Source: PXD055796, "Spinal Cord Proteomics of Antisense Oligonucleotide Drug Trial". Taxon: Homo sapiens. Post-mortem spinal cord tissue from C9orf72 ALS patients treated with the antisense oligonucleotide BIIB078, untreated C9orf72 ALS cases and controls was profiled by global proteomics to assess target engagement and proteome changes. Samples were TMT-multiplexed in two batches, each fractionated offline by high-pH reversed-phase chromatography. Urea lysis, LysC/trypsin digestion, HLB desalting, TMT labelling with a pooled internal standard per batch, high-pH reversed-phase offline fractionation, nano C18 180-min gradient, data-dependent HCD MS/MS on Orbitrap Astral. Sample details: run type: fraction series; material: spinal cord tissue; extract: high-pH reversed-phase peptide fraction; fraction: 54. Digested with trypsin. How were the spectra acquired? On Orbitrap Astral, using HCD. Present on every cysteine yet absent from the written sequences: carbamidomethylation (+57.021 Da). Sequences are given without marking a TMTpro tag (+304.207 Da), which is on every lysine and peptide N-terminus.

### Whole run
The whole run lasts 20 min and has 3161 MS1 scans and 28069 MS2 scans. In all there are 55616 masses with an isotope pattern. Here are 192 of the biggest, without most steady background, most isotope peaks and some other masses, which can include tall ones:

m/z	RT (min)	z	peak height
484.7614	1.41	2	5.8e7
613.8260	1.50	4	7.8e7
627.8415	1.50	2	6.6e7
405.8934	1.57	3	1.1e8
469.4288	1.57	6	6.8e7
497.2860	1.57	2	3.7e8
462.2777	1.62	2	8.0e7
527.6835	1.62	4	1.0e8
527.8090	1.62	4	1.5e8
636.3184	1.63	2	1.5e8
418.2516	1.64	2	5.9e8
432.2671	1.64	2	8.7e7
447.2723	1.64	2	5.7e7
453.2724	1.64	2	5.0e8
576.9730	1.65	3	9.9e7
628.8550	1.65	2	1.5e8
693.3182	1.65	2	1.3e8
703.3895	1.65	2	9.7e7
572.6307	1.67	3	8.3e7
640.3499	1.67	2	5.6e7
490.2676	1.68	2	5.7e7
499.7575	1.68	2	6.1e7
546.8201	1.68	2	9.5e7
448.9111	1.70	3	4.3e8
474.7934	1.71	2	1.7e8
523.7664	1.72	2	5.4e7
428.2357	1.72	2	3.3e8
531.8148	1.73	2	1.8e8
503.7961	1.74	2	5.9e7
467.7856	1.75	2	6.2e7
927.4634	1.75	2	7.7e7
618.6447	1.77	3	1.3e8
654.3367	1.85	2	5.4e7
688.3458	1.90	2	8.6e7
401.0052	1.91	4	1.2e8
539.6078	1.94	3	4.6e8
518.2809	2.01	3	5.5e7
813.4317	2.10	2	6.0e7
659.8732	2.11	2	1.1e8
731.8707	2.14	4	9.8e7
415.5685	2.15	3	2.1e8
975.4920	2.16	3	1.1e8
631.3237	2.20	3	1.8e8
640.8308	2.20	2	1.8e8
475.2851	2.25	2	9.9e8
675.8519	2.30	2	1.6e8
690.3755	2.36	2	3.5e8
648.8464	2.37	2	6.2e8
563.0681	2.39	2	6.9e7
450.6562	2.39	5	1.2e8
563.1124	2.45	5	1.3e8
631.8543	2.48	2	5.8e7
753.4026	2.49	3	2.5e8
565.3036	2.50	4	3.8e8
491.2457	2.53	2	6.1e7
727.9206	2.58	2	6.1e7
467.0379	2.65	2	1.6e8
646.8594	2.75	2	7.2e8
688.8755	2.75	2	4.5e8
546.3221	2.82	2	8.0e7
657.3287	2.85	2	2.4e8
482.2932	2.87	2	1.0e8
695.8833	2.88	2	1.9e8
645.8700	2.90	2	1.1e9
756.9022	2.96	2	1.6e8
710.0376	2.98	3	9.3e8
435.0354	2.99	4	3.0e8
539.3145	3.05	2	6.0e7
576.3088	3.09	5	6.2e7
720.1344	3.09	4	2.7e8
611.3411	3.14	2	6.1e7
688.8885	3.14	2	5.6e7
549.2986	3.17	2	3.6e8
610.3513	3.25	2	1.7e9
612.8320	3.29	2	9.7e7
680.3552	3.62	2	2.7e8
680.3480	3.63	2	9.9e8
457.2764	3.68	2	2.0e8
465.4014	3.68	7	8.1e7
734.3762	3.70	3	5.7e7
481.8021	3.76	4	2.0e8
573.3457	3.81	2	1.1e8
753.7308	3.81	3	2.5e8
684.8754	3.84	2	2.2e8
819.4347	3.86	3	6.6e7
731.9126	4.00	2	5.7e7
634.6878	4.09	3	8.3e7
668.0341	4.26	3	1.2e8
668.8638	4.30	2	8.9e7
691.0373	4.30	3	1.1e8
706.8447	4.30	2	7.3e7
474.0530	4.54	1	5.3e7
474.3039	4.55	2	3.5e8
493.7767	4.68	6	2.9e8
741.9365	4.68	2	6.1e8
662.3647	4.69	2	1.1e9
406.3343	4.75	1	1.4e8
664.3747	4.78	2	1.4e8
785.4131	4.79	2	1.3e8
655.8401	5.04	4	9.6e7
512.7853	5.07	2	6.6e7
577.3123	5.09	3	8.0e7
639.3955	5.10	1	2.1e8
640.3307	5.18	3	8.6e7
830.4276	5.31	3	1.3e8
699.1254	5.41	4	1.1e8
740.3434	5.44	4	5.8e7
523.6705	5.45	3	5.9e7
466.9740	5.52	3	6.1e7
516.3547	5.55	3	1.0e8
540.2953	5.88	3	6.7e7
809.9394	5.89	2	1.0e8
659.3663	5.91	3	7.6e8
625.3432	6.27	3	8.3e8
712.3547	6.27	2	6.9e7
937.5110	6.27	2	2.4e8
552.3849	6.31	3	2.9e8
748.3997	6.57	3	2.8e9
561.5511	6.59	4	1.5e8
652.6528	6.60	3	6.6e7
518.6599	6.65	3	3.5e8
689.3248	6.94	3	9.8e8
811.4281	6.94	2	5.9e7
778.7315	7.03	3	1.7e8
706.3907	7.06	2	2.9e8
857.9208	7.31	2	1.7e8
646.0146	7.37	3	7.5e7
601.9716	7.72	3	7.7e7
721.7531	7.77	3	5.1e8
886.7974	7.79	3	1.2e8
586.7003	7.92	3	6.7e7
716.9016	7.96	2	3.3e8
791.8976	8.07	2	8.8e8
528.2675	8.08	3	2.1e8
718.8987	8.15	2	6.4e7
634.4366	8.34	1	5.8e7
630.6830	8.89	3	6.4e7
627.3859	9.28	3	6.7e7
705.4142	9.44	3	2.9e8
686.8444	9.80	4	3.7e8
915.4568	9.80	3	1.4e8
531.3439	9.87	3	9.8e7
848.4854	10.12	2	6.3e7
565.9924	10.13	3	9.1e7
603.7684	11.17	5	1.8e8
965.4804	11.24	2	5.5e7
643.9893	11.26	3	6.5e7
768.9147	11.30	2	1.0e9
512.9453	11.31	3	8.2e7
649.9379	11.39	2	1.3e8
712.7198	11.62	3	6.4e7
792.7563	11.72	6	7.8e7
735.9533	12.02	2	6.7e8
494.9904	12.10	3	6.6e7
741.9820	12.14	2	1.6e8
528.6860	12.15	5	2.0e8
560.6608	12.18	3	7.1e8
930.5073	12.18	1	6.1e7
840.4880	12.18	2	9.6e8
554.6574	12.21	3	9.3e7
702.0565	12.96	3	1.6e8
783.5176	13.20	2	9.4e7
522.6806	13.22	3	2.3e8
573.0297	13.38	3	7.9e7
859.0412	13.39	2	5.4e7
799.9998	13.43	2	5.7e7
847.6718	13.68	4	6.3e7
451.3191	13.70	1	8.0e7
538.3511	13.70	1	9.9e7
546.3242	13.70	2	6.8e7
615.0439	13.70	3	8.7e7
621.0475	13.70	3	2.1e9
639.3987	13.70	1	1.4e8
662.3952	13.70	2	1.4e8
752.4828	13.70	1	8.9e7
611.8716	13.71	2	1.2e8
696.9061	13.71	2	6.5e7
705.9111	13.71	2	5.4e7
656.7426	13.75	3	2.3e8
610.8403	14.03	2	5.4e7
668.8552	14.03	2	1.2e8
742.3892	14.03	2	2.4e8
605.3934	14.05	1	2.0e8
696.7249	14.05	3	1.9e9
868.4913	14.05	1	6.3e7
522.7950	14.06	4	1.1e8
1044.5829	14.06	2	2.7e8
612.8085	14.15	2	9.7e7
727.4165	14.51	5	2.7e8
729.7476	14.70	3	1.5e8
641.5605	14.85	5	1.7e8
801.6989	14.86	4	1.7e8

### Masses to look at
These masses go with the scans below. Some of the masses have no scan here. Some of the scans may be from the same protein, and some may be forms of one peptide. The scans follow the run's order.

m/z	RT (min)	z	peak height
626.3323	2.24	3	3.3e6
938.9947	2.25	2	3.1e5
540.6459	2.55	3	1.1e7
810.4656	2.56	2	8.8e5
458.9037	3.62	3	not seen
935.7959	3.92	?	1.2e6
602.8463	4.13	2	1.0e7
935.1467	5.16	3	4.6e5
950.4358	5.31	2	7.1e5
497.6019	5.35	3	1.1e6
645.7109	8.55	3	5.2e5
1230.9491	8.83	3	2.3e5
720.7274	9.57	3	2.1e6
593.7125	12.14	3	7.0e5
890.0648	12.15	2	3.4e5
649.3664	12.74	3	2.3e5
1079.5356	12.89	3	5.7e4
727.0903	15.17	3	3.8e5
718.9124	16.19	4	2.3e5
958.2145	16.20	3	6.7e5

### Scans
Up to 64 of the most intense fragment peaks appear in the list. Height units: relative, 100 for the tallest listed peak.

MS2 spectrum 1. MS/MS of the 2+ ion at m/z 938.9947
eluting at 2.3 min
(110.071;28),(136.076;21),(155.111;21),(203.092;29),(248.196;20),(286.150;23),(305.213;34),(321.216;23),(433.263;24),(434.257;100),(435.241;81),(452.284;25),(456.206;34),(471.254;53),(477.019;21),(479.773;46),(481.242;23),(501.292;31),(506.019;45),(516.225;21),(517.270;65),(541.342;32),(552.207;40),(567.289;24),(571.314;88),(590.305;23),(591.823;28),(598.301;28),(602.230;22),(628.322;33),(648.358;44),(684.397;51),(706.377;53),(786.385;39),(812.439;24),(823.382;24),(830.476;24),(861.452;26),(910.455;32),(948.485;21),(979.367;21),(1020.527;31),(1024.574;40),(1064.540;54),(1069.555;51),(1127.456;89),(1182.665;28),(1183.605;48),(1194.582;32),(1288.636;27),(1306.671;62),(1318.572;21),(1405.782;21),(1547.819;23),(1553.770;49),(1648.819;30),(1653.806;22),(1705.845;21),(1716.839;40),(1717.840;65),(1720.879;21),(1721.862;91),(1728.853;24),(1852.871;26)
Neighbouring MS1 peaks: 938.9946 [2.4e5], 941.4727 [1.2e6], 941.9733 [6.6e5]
Possible identities: {"EHIEQQIQTYQR": "99%"}
Interpreted peaks:
110.071 → immonium H
136.076 → immonium Y
286.150 → y2-NH3
305.213 → tag ion
434.257 → b1
471.254 → QIQT internal
567.289 → y4
571.314 → b2
591.823 → b7^2+
684.397 → b3
706.377 → b9^2+
1064.540 → y8
1069.555 → b6
1306.671 → y10

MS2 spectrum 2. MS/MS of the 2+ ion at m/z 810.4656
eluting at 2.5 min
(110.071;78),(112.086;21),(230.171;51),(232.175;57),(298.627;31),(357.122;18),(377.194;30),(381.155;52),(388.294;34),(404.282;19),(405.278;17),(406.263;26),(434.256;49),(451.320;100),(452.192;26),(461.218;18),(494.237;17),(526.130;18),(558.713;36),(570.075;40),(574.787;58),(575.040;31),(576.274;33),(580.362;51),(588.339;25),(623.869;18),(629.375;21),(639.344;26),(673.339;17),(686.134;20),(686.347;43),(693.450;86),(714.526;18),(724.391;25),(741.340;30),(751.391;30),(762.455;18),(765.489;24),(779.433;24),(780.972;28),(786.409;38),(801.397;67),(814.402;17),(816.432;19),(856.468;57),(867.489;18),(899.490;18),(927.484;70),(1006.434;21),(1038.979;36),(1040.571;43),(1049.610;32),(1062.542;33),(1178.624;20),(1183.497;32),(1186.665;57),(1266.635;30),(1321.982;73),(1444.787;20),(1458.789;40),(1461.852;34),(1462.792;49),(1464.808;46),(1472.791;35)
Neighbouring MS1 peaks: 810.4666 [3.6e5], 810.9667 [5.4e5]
Possible identities: {"EHDQLIEK": "99%"}
Interpreted peaks:
110.071 → immonium H
406.263 → a1
434.256 → b1
451.320 → y1
494.237 → HDQL internal
580.362 → y2
686.347 → b3
693.450 → y3
786.409 → a4
814.402 → b4
899.490 → a5
927.484 → b5
1040.571 → b6
1049.610 → y6
1186.665 → y7

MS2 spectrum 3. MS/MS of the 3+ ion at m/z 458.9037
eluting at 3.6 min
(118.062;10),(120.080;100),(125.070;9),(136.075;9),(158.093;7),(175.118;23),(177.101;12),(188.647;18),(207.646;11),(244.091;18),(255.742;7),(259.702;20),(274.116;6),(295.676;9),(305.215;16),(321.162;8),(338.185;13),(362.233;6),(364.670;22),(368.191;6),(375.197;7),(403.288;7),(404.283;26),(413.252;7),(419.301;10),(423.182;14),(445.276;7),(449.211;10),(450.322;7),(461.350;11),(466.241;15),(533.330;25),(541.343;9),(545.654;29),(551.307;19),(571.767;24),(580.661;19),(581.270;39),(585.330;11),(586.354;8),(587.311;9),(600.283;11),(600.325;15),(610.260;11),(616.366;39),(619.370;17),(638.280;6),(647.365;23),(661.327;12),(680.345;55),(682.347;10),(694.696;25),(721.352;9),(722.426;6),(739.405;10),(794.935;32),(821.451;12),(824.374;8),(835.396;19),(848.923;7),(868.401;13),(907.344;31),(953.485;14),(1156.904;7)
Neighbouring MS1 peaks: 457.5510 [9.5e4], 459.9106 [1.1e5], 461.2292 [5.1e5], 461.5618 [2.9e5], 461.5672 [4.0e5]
Possible identities: {"VEGGFDQYR": "99%"}
Interpreted peaks:
120.080 → immonium F
136.075 → immonium Y
158.093 → y1-NH3
175.118 → y1
244.091 → EGG internal
305.215 → tag ion
321.162 → y2-NH3
338.185 → y2
364.670 → y5^2+
404.283 → b1
449.211 → y3-NH3
466.241 → y3
533.330 → b2
581.270 → y4
619.370 → a4
647.365 → b4
824.374 → y7-H2O

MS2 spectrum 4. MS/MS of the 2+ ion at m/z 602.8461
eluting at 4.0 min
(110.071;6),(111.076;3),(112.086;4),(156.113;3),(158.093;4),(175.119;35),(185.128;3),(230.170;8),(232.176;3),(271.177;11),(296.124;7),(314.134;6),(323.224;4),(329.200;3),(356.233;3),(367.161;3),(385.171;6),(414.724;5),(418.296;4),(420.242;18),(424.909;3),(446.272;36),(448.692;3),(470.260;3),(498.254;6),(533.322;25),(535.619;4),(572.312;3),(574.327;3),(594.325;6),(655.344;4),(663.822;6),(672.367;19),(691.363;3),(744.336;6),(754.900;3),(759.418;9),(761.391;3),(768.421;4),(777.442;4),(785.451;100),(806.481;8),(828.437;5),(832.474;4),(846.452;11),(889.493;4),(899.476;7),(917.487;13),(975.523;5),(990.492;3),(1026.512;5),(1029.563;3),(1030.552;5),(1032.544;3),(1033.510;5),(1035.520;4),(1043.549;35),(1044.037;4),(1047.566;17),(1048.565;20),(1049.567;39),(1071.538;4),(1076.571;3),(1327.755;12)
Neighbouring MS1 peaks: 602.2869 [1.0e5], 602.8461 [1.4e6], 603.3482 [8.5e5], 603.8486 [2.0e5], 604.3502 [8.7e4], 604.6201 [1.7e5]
Possible identities: {"DLPESALR": "99%"}
Interpreted peaks:
112.086 → immonium R-NH3
158.093 → y1-NH3
175.119 → y1
185.128 → AL internal
271.177 → y2-NH3
296.124 → PES-H2O internal
314.134 → PES internal
385.171 → PESA internal
420.242 → b1
446.272 → y4
498.254 → PESAL internal
533.322 → b2
594.325 → prec-NH3^2+
655.344 → y6-NH3
672.367 → y6
759.418 → b4
768.421 → y7-NH3
785.451 → y7
828.437 → b5-H2O
846.452 → b5
889.493 → a6
899.476 → b6-H2O
917.487 → b6

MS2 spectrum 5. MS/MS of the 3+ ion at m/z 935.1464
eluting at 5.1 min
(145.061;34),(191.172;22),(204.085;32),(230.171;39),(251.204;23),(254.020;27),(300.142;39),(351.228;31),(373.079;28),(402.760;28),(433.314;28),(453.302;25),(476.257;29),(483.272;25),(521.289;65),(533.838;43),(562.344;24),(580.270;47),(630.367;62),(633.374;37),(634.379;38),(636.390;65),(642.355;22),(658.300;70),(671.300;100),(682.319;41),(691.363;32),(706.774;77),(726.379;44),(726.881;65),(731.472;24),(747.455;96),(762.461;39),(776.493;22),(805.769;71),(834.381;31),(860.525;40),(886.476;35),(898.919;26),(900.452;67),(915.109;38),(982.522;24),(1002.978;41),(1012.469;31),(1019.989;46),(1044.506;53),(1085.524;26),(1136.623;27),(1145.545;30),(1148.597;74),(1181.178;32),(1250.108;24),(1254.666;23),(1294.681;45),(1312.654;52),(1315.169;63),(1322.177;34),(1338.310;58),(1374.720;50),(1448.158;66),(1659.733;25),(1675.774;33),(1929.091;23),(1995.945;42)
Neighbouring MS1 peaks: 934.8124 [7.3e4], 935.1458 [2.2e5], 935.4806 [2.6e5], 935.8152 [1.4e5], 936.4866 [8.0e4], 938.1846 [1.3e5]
Possible identities: {"SELIIESCDASSASEESPKR": "90%"}
Interpreted peaks:
521.289 → b2
634.379 → b3
691.363 → y10^2+
726.881 → y11^2+
747.455 → b4
860.525 → b5
898.919 → y14-H2O^2+
1019.989 → y16-H2O^2+
1085.524 → y17^2+
1136.623 → y7
1294.681 → y9
1315.169 → b19^2+

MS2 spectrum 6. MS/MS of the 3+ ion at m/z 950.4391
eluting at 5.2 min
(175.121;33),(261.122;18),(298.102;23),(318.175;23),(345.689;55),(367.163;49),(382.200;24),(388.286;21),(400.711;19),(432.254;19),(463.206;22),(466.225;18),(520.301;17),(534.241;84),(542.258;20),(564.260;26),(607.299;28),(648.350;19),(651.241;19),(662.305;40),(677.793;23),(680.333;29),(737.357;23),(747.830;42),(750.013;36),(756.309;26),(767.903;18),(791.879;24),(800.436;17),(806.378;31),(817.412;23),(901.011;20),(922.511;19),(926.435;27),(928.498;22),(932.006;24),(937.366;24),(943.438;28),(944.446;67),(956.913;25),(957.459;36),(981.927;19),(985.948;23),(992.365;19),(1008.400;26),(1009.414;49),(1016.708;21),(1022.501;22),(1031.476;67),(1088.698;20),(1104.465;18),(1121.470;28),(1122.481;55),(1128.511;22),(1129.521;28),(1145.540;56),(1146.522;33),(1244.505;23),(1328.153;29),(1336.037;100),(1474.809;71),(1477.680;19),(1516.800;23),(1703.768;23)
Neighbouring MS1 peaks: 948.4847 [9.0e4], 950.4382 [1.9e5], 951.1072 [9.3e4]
Possible identities: {"SQCTYSNPEGTVVLACDQAQCR picked at isotope +1": "99%"}
Interpreted peaks:
175.121 → y1
463.206 → y3
520.301 → b2
534.241 → y4
662.305 → y5
680.333 → b3
926.435 → b5-H2O
937.366 → y7
944.446 → b5
1008.400 → y8
1031.476 → b6
1104.465 → y9-NH3
1121.470 → y9
1122.481 → y9 isotope
1128.511 → b7-NH3
1129.521 → b7-NH3 isotope
1145.540 → b7
1477.680 → y13
1703.768 → y15

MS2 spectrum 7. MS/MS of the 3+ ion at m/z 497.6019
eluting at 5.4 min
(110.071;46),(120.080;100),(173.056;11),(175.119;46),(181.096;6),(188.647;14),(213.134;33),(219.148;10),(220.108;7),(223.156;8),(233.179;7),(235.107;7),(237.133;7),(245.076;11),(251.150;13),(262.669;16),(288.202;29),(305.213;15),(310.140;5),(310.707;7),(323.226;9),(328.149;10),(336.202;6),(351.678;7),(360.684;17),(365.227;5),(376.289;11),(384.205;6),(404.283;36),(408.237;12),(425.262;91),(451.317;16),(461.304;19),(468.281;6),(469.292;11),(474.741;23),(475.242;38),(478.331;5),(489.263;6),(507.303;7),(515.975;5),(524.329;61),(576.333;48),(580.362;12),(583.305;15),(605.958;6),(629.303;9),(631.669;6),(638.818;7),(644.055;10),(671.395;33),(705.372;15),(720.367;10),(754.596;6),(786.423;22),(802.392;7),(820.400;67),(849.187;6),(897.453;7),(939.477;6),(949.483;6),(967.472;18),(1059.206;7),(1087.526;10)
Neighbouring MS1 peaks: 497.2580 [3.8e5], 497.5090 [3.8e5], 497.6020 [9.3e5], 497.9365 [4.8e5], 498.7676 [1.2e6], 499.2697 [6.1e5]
Possible identities: {"VGDEDFVHLR": "99%"}
Interpreted peaks:
110.071 → immonium H
120.080 → immonium F
173.056 → GD internal
175.119 → y1
213.134 → y3^2+
223.156 → HL-CO internal
237.133 → VH internal
245.076 → DE internal
251.150 → HL internal
262.669 → y4^2+
288.202 → y2
305.213 → tag ion
336.202 → y5^2+
376.289 → a1
384.205 → FVH internal
404.283 → b1
408.237 → y3-NH3
425.262 → y3
461.304 → b2
507.303 → y4-NH3
524.329 → y4
576.333 → b3
671.395 → y5
705.372 → b4
786.423 → y6
802.392 → b5-H2O
820.400 → b5
897.453 → y7-H2O
939.477 → a6
967.472 → b6

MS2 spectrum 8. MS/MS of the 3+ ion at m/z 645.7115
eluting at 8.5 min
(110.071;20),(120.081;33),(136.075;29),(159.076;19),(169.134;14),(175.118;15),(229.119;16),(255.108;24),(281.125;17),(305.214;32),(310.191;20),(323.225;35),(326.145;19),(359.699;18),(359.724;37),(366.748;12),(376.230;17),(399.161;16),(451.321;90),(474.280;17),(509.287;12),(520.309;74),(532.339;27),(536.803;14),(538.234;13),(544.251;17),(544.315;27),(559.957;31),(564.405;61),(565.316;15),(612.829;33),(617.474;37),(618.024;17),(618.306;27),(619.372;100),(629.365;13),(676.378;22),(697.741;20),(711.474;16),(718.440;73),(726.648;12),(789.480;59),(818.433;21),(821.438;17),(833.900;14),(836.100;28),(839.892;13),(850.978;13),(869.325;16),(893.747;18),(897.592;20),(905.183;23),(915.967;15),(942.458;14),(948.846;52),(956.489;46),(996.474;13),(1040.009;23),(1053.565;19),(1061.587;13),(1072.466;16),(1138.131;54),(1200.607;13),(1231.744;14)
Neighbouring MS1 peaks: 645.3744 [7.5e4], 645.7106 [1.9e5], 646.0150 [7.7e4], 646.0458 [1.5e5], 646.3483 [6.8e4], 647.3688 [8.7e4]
Possible identities: {"SQVVAGTNYFIK": "99%"}
Interpreted peaks:
120.081 → immonium F
136.075 → immonium Y
305.214 → tag ion
451.321 → y1
520.309 → b2
536.803 → y6-NH3^2+
564.405 → y2
565.316 → y7-NH3^2+
619.372 → b3
711.474 → y3
718.440 → b4
789.480 → b5
1061.587 → b8

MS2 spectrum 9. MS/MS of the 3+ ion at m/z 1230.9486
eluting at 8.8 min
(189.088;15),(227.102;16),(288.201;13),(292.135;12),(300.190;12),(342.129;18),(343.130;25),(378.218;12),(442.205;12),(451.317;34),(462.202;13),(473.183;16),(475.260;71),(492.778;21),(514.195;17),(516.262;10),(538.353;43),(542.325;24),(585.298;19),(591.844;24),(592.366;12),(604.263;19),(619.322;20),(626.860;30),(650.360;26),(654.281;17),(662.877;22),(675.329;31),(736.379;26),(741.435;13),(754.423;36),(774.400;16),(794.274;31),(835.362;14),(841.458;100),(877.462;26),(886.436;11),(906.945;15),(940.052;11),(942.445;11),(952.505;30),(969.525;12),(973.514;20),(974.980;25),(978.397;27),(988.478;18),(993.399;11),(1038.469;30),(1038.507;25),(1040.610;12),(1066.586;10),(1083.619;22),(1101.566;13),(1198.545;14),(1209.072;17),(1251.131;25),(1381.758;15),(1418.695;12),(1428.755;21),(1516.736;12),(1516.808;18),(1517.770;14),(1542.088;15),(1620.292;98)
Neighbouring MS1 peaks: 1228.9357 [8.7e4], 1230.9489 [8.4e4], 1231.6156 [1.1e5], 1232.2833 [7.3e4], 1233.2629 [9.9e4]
Possible identities: {"N[Deamidated]HARVTVVCEPEDYVVVSTEMQSSESK picked at isotope +1": "65%"}
Interpreted peaks:
300.190 → VTV internal
342.129 → PED internal
451.317 → y1
492.778 → b6^2+
538.353 → y2
542.325 → b7^2+
591.844 → b8^2+
604.263 → PEDYV internal
650.360 → y3-NH3
736.379 → b10^2+
754.423 → y4
841.458 → y5
906.945 → b13^2+
952.505 → y6-NH3
969.525 → y6
988.478 → b14^2+
1066.586 → b7-NH3
1083.619 → b7
1516.736 → y11
1620.292 → b26^2+

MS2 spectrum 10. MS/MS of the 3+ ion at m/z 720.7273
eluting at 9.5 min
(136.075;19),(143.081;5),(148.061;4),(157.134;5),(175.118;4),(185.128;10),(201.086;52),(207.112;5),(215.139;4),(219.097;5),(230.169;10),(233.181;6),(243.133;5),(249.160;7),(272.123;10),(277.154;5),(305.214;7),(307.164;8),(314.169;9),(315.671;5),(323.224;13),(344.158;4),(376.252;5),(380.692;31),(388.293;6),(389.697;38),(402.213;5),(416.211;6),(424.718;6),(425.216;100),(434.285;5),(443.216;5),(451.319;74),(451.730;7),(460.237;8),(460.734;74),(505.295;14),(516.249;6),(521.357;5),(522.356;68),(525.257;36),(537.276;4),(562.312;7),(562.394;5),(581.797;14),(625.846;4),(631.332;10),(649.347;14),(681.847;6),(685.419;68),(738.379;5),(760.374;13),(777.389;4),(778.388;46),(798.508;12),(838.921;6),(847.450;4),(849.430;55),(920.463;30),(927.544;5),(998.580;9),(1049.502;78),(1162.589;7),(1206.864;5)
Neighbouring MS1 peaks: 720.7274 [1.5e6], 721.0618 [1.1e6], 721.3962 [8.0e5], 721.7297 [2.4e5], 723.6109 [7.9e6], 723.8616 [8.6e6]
Possible identities: {"AEGSEAAELAEIYAK": "99%"}
Interpreted peaks:
136.075 → immonium Y
143.081 → AA internal
157.134 → LA-CO internal
185.128 → LA internal
201.086 → EA internal
215.139 → EL-CO internal
243.133 → EL internal
249.160 → IY-CO internal
272.123 → EAA internal
277.154 → IY internal
305.214 → tag ion
314.169 → AEL internal
376.252 → b1
443.216 → ELAE internal
451.319 → y1
505.295 → b2
522.356 → y2
562.312 → b3
631.332 → b4-H2O
649.347 → b4
685.419 → y3
760.374 → b5-H2O
778.388 → b5
798.508 → y4
849.430 → b6
920.463 → b7
927.544 → y5
998.580 → y6
1049.502 → b8
1162.589 → b9

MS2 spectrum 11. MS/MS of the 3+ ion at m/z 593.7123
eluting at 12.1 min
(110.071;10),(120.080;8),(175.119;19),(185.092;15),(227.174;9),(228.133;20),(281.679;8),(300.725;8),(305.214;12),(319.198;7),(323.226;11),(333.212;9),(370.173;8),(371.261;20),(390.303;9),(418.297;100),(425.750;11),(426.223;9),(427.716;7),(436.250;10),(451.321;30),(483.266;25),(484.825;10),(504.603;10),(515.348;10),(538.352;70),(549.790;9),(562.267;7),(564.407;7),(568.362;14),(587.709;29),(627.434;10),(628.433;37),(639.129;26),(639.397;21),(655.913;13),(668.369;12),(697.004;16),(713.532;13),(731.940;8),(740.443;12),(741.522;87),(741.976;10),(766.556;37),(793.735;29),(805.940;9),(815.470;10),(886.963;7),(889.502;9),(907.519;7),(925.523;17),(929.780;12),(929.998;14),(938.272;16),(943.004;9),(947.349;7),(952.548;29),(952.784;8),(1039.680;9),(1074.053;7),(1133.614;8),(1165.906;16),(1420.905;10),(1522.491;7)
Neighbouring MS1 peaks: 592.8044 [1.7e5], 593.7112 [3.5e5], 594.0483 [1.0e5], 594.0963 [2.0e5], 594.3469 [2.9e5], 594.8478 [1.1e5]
Possible identities: {"IPLLIGGATTSK": "99%"}
Interpreted peaks:
227.174 → LL internal
228.133 → IGG internal
305.214 → tag ion
390.303 → a1
418.297 → b1
425.750 → y6-H2O^2+
451.321 → y1
515.348 → b2
538.352 → y2
587.709 → prec-H2O^3+
628.433 → b3
639.397 → y3
740.443 → y4
741.522 → b4
907.519 → y7-H2O
925.523 → y7
1039.680 → b8

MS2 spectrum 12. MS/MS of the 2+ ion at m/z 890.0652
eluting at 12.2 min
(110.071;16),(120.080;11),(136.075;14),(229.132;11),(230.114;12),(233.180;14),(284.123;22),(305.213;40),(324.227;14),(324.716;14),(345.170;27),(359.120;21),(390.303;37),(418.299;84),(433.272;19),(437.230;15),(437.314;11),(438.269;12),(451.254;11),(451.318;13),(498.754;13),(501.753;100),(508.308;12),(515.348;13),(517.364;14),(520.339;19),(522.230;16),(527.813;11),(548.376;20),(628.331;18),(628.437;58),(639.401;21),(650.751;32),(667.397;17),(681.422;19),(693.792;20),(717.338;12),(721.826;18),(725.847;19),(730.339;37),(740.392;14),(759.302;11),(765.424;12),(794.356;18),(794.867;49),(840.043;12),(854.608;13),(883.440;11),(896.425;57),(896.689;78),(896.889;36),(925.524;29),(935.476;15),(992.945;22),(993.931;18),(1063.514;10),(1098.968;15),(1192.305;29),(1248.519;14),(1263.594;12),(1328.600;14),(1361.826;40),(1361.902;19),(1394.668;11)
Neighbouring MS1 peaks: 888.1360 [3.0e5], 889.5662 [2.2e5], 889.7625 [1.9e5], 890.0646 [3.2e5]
The same neutral mass as scan 11, at another charge and at about the same time. The peaks in common include scan 11's b1, b2, b3, y1, y3 and y7.
Possible identities: {"IPLLIGGATTSK": "99%"}
Interpreted peaks:
230.114 → GAT internal
305.213 → tag ion
324.227 → PLL internal
390.303 → a1
418.299 → b1
437.314 → PLLI internal
451.318 → y1
515.348 → b2
520.339 → y2-H2O
628.437 → b3
639.401 → y3
681.422 → y11^2+
854.608 → b5
925.524 → y7
1361.826 → y11

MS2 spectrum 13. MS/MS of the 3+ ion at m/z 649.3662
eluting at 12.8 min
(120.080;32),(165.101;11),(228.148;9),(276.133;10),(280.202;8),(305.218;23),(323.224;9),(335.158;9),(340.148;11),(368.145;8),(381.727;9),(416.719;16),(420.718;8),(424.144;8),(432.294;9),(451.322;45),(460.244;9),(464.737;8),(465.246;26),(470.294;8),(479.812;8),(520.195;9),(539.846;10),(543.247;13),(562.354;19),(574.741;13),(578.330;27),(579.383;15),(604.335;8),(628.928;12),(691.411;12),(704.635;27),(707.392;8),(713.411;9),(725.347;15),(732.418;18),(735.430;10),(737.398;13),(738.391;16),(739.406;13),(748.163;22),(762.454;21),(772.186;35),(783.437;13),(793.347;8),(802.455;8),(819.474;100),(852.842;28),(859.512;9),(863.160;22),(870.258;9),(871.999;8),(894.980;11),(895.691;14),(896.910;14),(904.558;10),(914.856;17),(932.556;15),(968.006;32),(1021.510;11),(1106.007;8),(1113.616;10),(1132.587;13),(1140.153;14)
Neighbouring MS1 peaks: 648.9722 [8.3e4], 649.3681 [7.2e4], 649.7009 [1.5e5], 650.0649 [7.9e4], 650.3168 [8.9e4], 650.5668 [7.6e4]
Possible identities: {"CLLAGLFQCQK": "99%"}
Interpreted peaks:
120.080 → immonium F
451.322 → y1
465.246 → b1
562.354 → y2-NH3
578.330 → b2
579.383 → y2
691.411 → b3
739.406 → y3
762.454 → b4
819.474 → b5
904.558 → a6
932.556 → b6

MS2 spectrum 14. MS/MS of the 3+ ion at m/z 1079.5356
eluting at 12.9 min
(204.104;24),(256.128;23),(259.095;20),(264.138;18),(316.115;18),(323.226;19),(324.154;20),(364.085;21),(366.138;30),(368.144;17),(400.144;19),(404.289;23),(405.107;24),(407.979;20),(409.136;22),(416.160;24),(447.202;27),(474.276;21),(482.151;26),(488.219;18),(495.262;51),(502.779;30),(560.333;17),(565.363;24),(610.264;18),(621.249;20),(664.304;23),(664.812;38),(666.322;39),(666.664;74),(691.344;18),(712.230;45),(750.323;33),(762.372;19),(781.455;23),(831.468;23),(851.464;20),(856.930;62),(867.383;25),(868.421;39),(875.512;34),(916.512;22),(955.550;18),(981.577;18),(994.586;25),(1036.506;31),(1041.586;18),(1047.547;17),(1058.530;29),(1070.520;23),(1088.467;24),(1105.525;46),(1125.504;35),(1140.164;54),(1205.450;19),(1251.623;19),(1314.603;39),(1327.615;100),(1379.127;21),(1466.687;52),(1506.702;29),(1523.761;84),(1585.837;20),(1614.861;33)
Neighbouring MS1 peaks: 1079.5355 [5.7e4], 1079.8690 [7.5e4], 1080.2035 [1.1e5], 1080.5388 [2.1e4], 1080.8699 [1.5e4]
Possible identities: {"LLSQEEGEYFNVPVPPEGSEANEELR": "60%"}
Interpreted peaks:
664.304 → y12^2+
762.372 → y14^2+
875.512 → b5
1327.615 → y12
1506.702 → y14-NH3
1523.761 → y14

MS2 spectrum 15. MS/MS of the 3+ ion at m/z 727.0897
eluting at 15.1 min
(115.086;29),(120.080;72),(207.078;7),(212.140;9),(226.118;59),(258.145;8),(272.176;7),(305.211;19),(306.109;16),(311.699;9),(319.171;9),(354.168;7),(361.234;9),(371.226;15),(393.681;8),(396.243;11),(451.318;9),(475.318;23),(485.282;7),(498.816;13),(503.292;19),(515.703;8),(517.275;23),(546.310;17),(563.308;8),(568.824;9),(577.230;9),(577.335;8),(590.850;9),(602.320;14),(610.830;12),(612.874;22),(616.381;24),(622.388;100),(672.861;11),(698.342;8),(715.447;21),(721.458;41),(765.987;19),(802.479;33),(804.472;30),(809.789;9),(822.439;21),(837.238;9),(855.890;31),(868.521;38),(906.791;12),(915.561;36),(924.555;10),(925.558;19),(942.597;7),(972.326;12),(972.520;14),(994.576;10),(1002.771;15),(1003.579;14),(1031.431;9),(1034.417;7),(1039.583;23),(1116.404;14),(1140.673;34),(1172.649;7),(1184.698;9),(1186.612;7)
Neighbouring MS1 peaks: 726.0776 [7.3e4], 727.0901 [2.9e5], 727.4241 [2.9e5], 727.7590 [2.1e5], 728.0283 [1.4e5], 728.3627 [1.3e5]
Possible identities: {"GIFVFGNPQLSVIALGSR": "99%"}
Interpreted peaks:
120.080 → immonium F
226.118 → PQ internal
258.145 → LGS internal
305.211 → tag ion
319.171 → y3
371.226 → SVIA internal
475.318 → b2
485.282 → y5-H2O
503.292 → y5
616.381 → y6
622.388 → b3
715.447 → y7
721.458 → b4
802.479 → y8
868.521 → b5
915.561 → y9
925.558 → b6
1039.583 → b7
1140.673 → y11

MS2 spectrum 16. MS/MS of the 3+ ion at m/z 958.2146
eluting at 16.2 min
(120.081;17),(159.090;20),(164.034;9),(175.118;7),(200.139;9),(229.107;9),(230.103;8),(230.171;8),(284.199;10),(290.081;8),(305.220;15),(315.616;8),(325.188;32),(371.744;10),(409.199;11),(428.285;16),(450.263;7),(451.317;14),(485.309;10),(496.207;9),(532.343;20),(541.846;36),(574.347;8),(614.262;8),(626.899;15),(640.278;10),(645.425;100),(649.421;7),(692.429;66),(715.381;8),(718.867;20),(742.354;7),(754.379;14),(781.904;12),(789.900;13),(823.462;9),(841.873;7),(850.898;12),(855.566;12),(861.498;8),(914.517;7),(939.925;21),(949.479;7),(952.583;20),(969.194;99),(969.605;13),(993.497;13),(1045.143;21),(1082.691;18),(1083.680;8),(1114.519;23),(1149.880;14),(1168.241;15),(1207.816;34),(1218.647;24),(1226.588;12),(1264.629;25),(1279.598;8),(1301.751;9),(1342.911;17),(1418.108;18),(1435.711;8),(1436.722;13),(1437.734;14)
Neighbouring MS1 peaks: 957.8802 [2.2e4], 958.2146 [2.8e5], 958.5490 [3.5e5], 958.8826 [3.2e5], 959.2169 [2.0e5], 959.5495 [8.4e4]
Possible identities: {"LNLPINIIGLAPLCENMPSGK": "99%"}
Interpreted peaks:
284.199 → IIG internal
325.188 → NLP internal
451.317 → y1
532.343 → b2
614.262 → PLCEN internal
645.425 → b3
692.429 → y4
718.867 → y10^2+
754.379 → y11^2+
823.462 → y5
855.566 → b5
952.583 → b6-NH3
969.605 → b6
1082.691 → b7
1226.588 → y8
1436.722 → y10
1437.734 → y10 isotope

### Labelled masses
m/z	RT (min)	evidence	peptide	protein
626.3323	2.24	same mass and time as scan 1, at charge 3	EHIEQQIQTYQR	EXOC7
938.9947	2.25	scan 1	EHIEQQIQTYQR	EXOC7
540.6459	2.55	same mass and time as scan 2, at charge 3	EHDQLIEK	XPO1
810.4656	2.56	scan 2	EHDQLIEK	XPO1
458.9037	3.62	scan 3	VEGGFDQYR	ABCF3
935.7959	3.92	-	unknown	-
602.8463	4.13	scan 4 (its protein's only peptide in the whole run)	DLPESALR	ATIC (rests on one peptide)
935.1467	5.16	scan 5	SELIIESCDASSASEESPKR	RTN1
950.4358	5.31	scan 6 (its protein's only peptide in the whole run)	SQCTYSNPEGTVVLACDQAQCR picked at isotope +1	CPN2 (rests on one peptide)
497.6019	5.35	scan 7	VGDEDFVHLR	CSTB
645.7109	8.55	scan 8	SQVVAGTNYFIK	CSTB
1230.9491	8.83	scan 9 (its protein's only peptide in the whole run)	N[Deamidated]HARVTVVCEPEDYVVVSTEMQSSESK picked at isotope +1 (uncertain)	ATIC, if the peptide is right (rests on one peptide)
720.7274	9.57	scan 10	AEGSEAAELAEIYAK	ABCF3
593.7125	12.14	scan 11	IPLLIGGATTSK	MTR
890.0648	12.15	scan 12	IPLLIGGATTSK	MTR
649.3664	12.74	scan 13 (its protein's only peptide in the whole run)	CLLAGLFQCQK	ACP6 (rests on one peptide)
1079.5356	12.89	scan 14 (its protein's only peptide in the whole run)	LLSQEEGEYFNVPVPPEGSEANEELR (uncertain)	PRKCB, if the peptide is right (rests on one peptide)
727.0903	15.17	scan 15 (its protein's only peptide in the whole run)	GIFVFGNPQLSVIALGSR	SGPL1 (rests on one peptide)
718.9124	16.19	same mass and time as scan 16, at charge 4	LNLPINIIGLAPLCENMPSGK	LAP3
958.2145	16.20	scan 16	LNLPINIIGLAPLCENMPSGK	LAP3

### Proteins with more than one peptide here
- Scans 3 and 10: 2 peptides of ATP-binding cassette sub-family F member 3 (ABCF3, Q9NUQ8). These scans cover residues 280-294 and 688-696 of its 709 residues.
- Scans 7 and 8: 2 peptides of Cystatin-B (CSTB, P04080). These scans cover residues 45-56 and 59-68 of its 98 residues.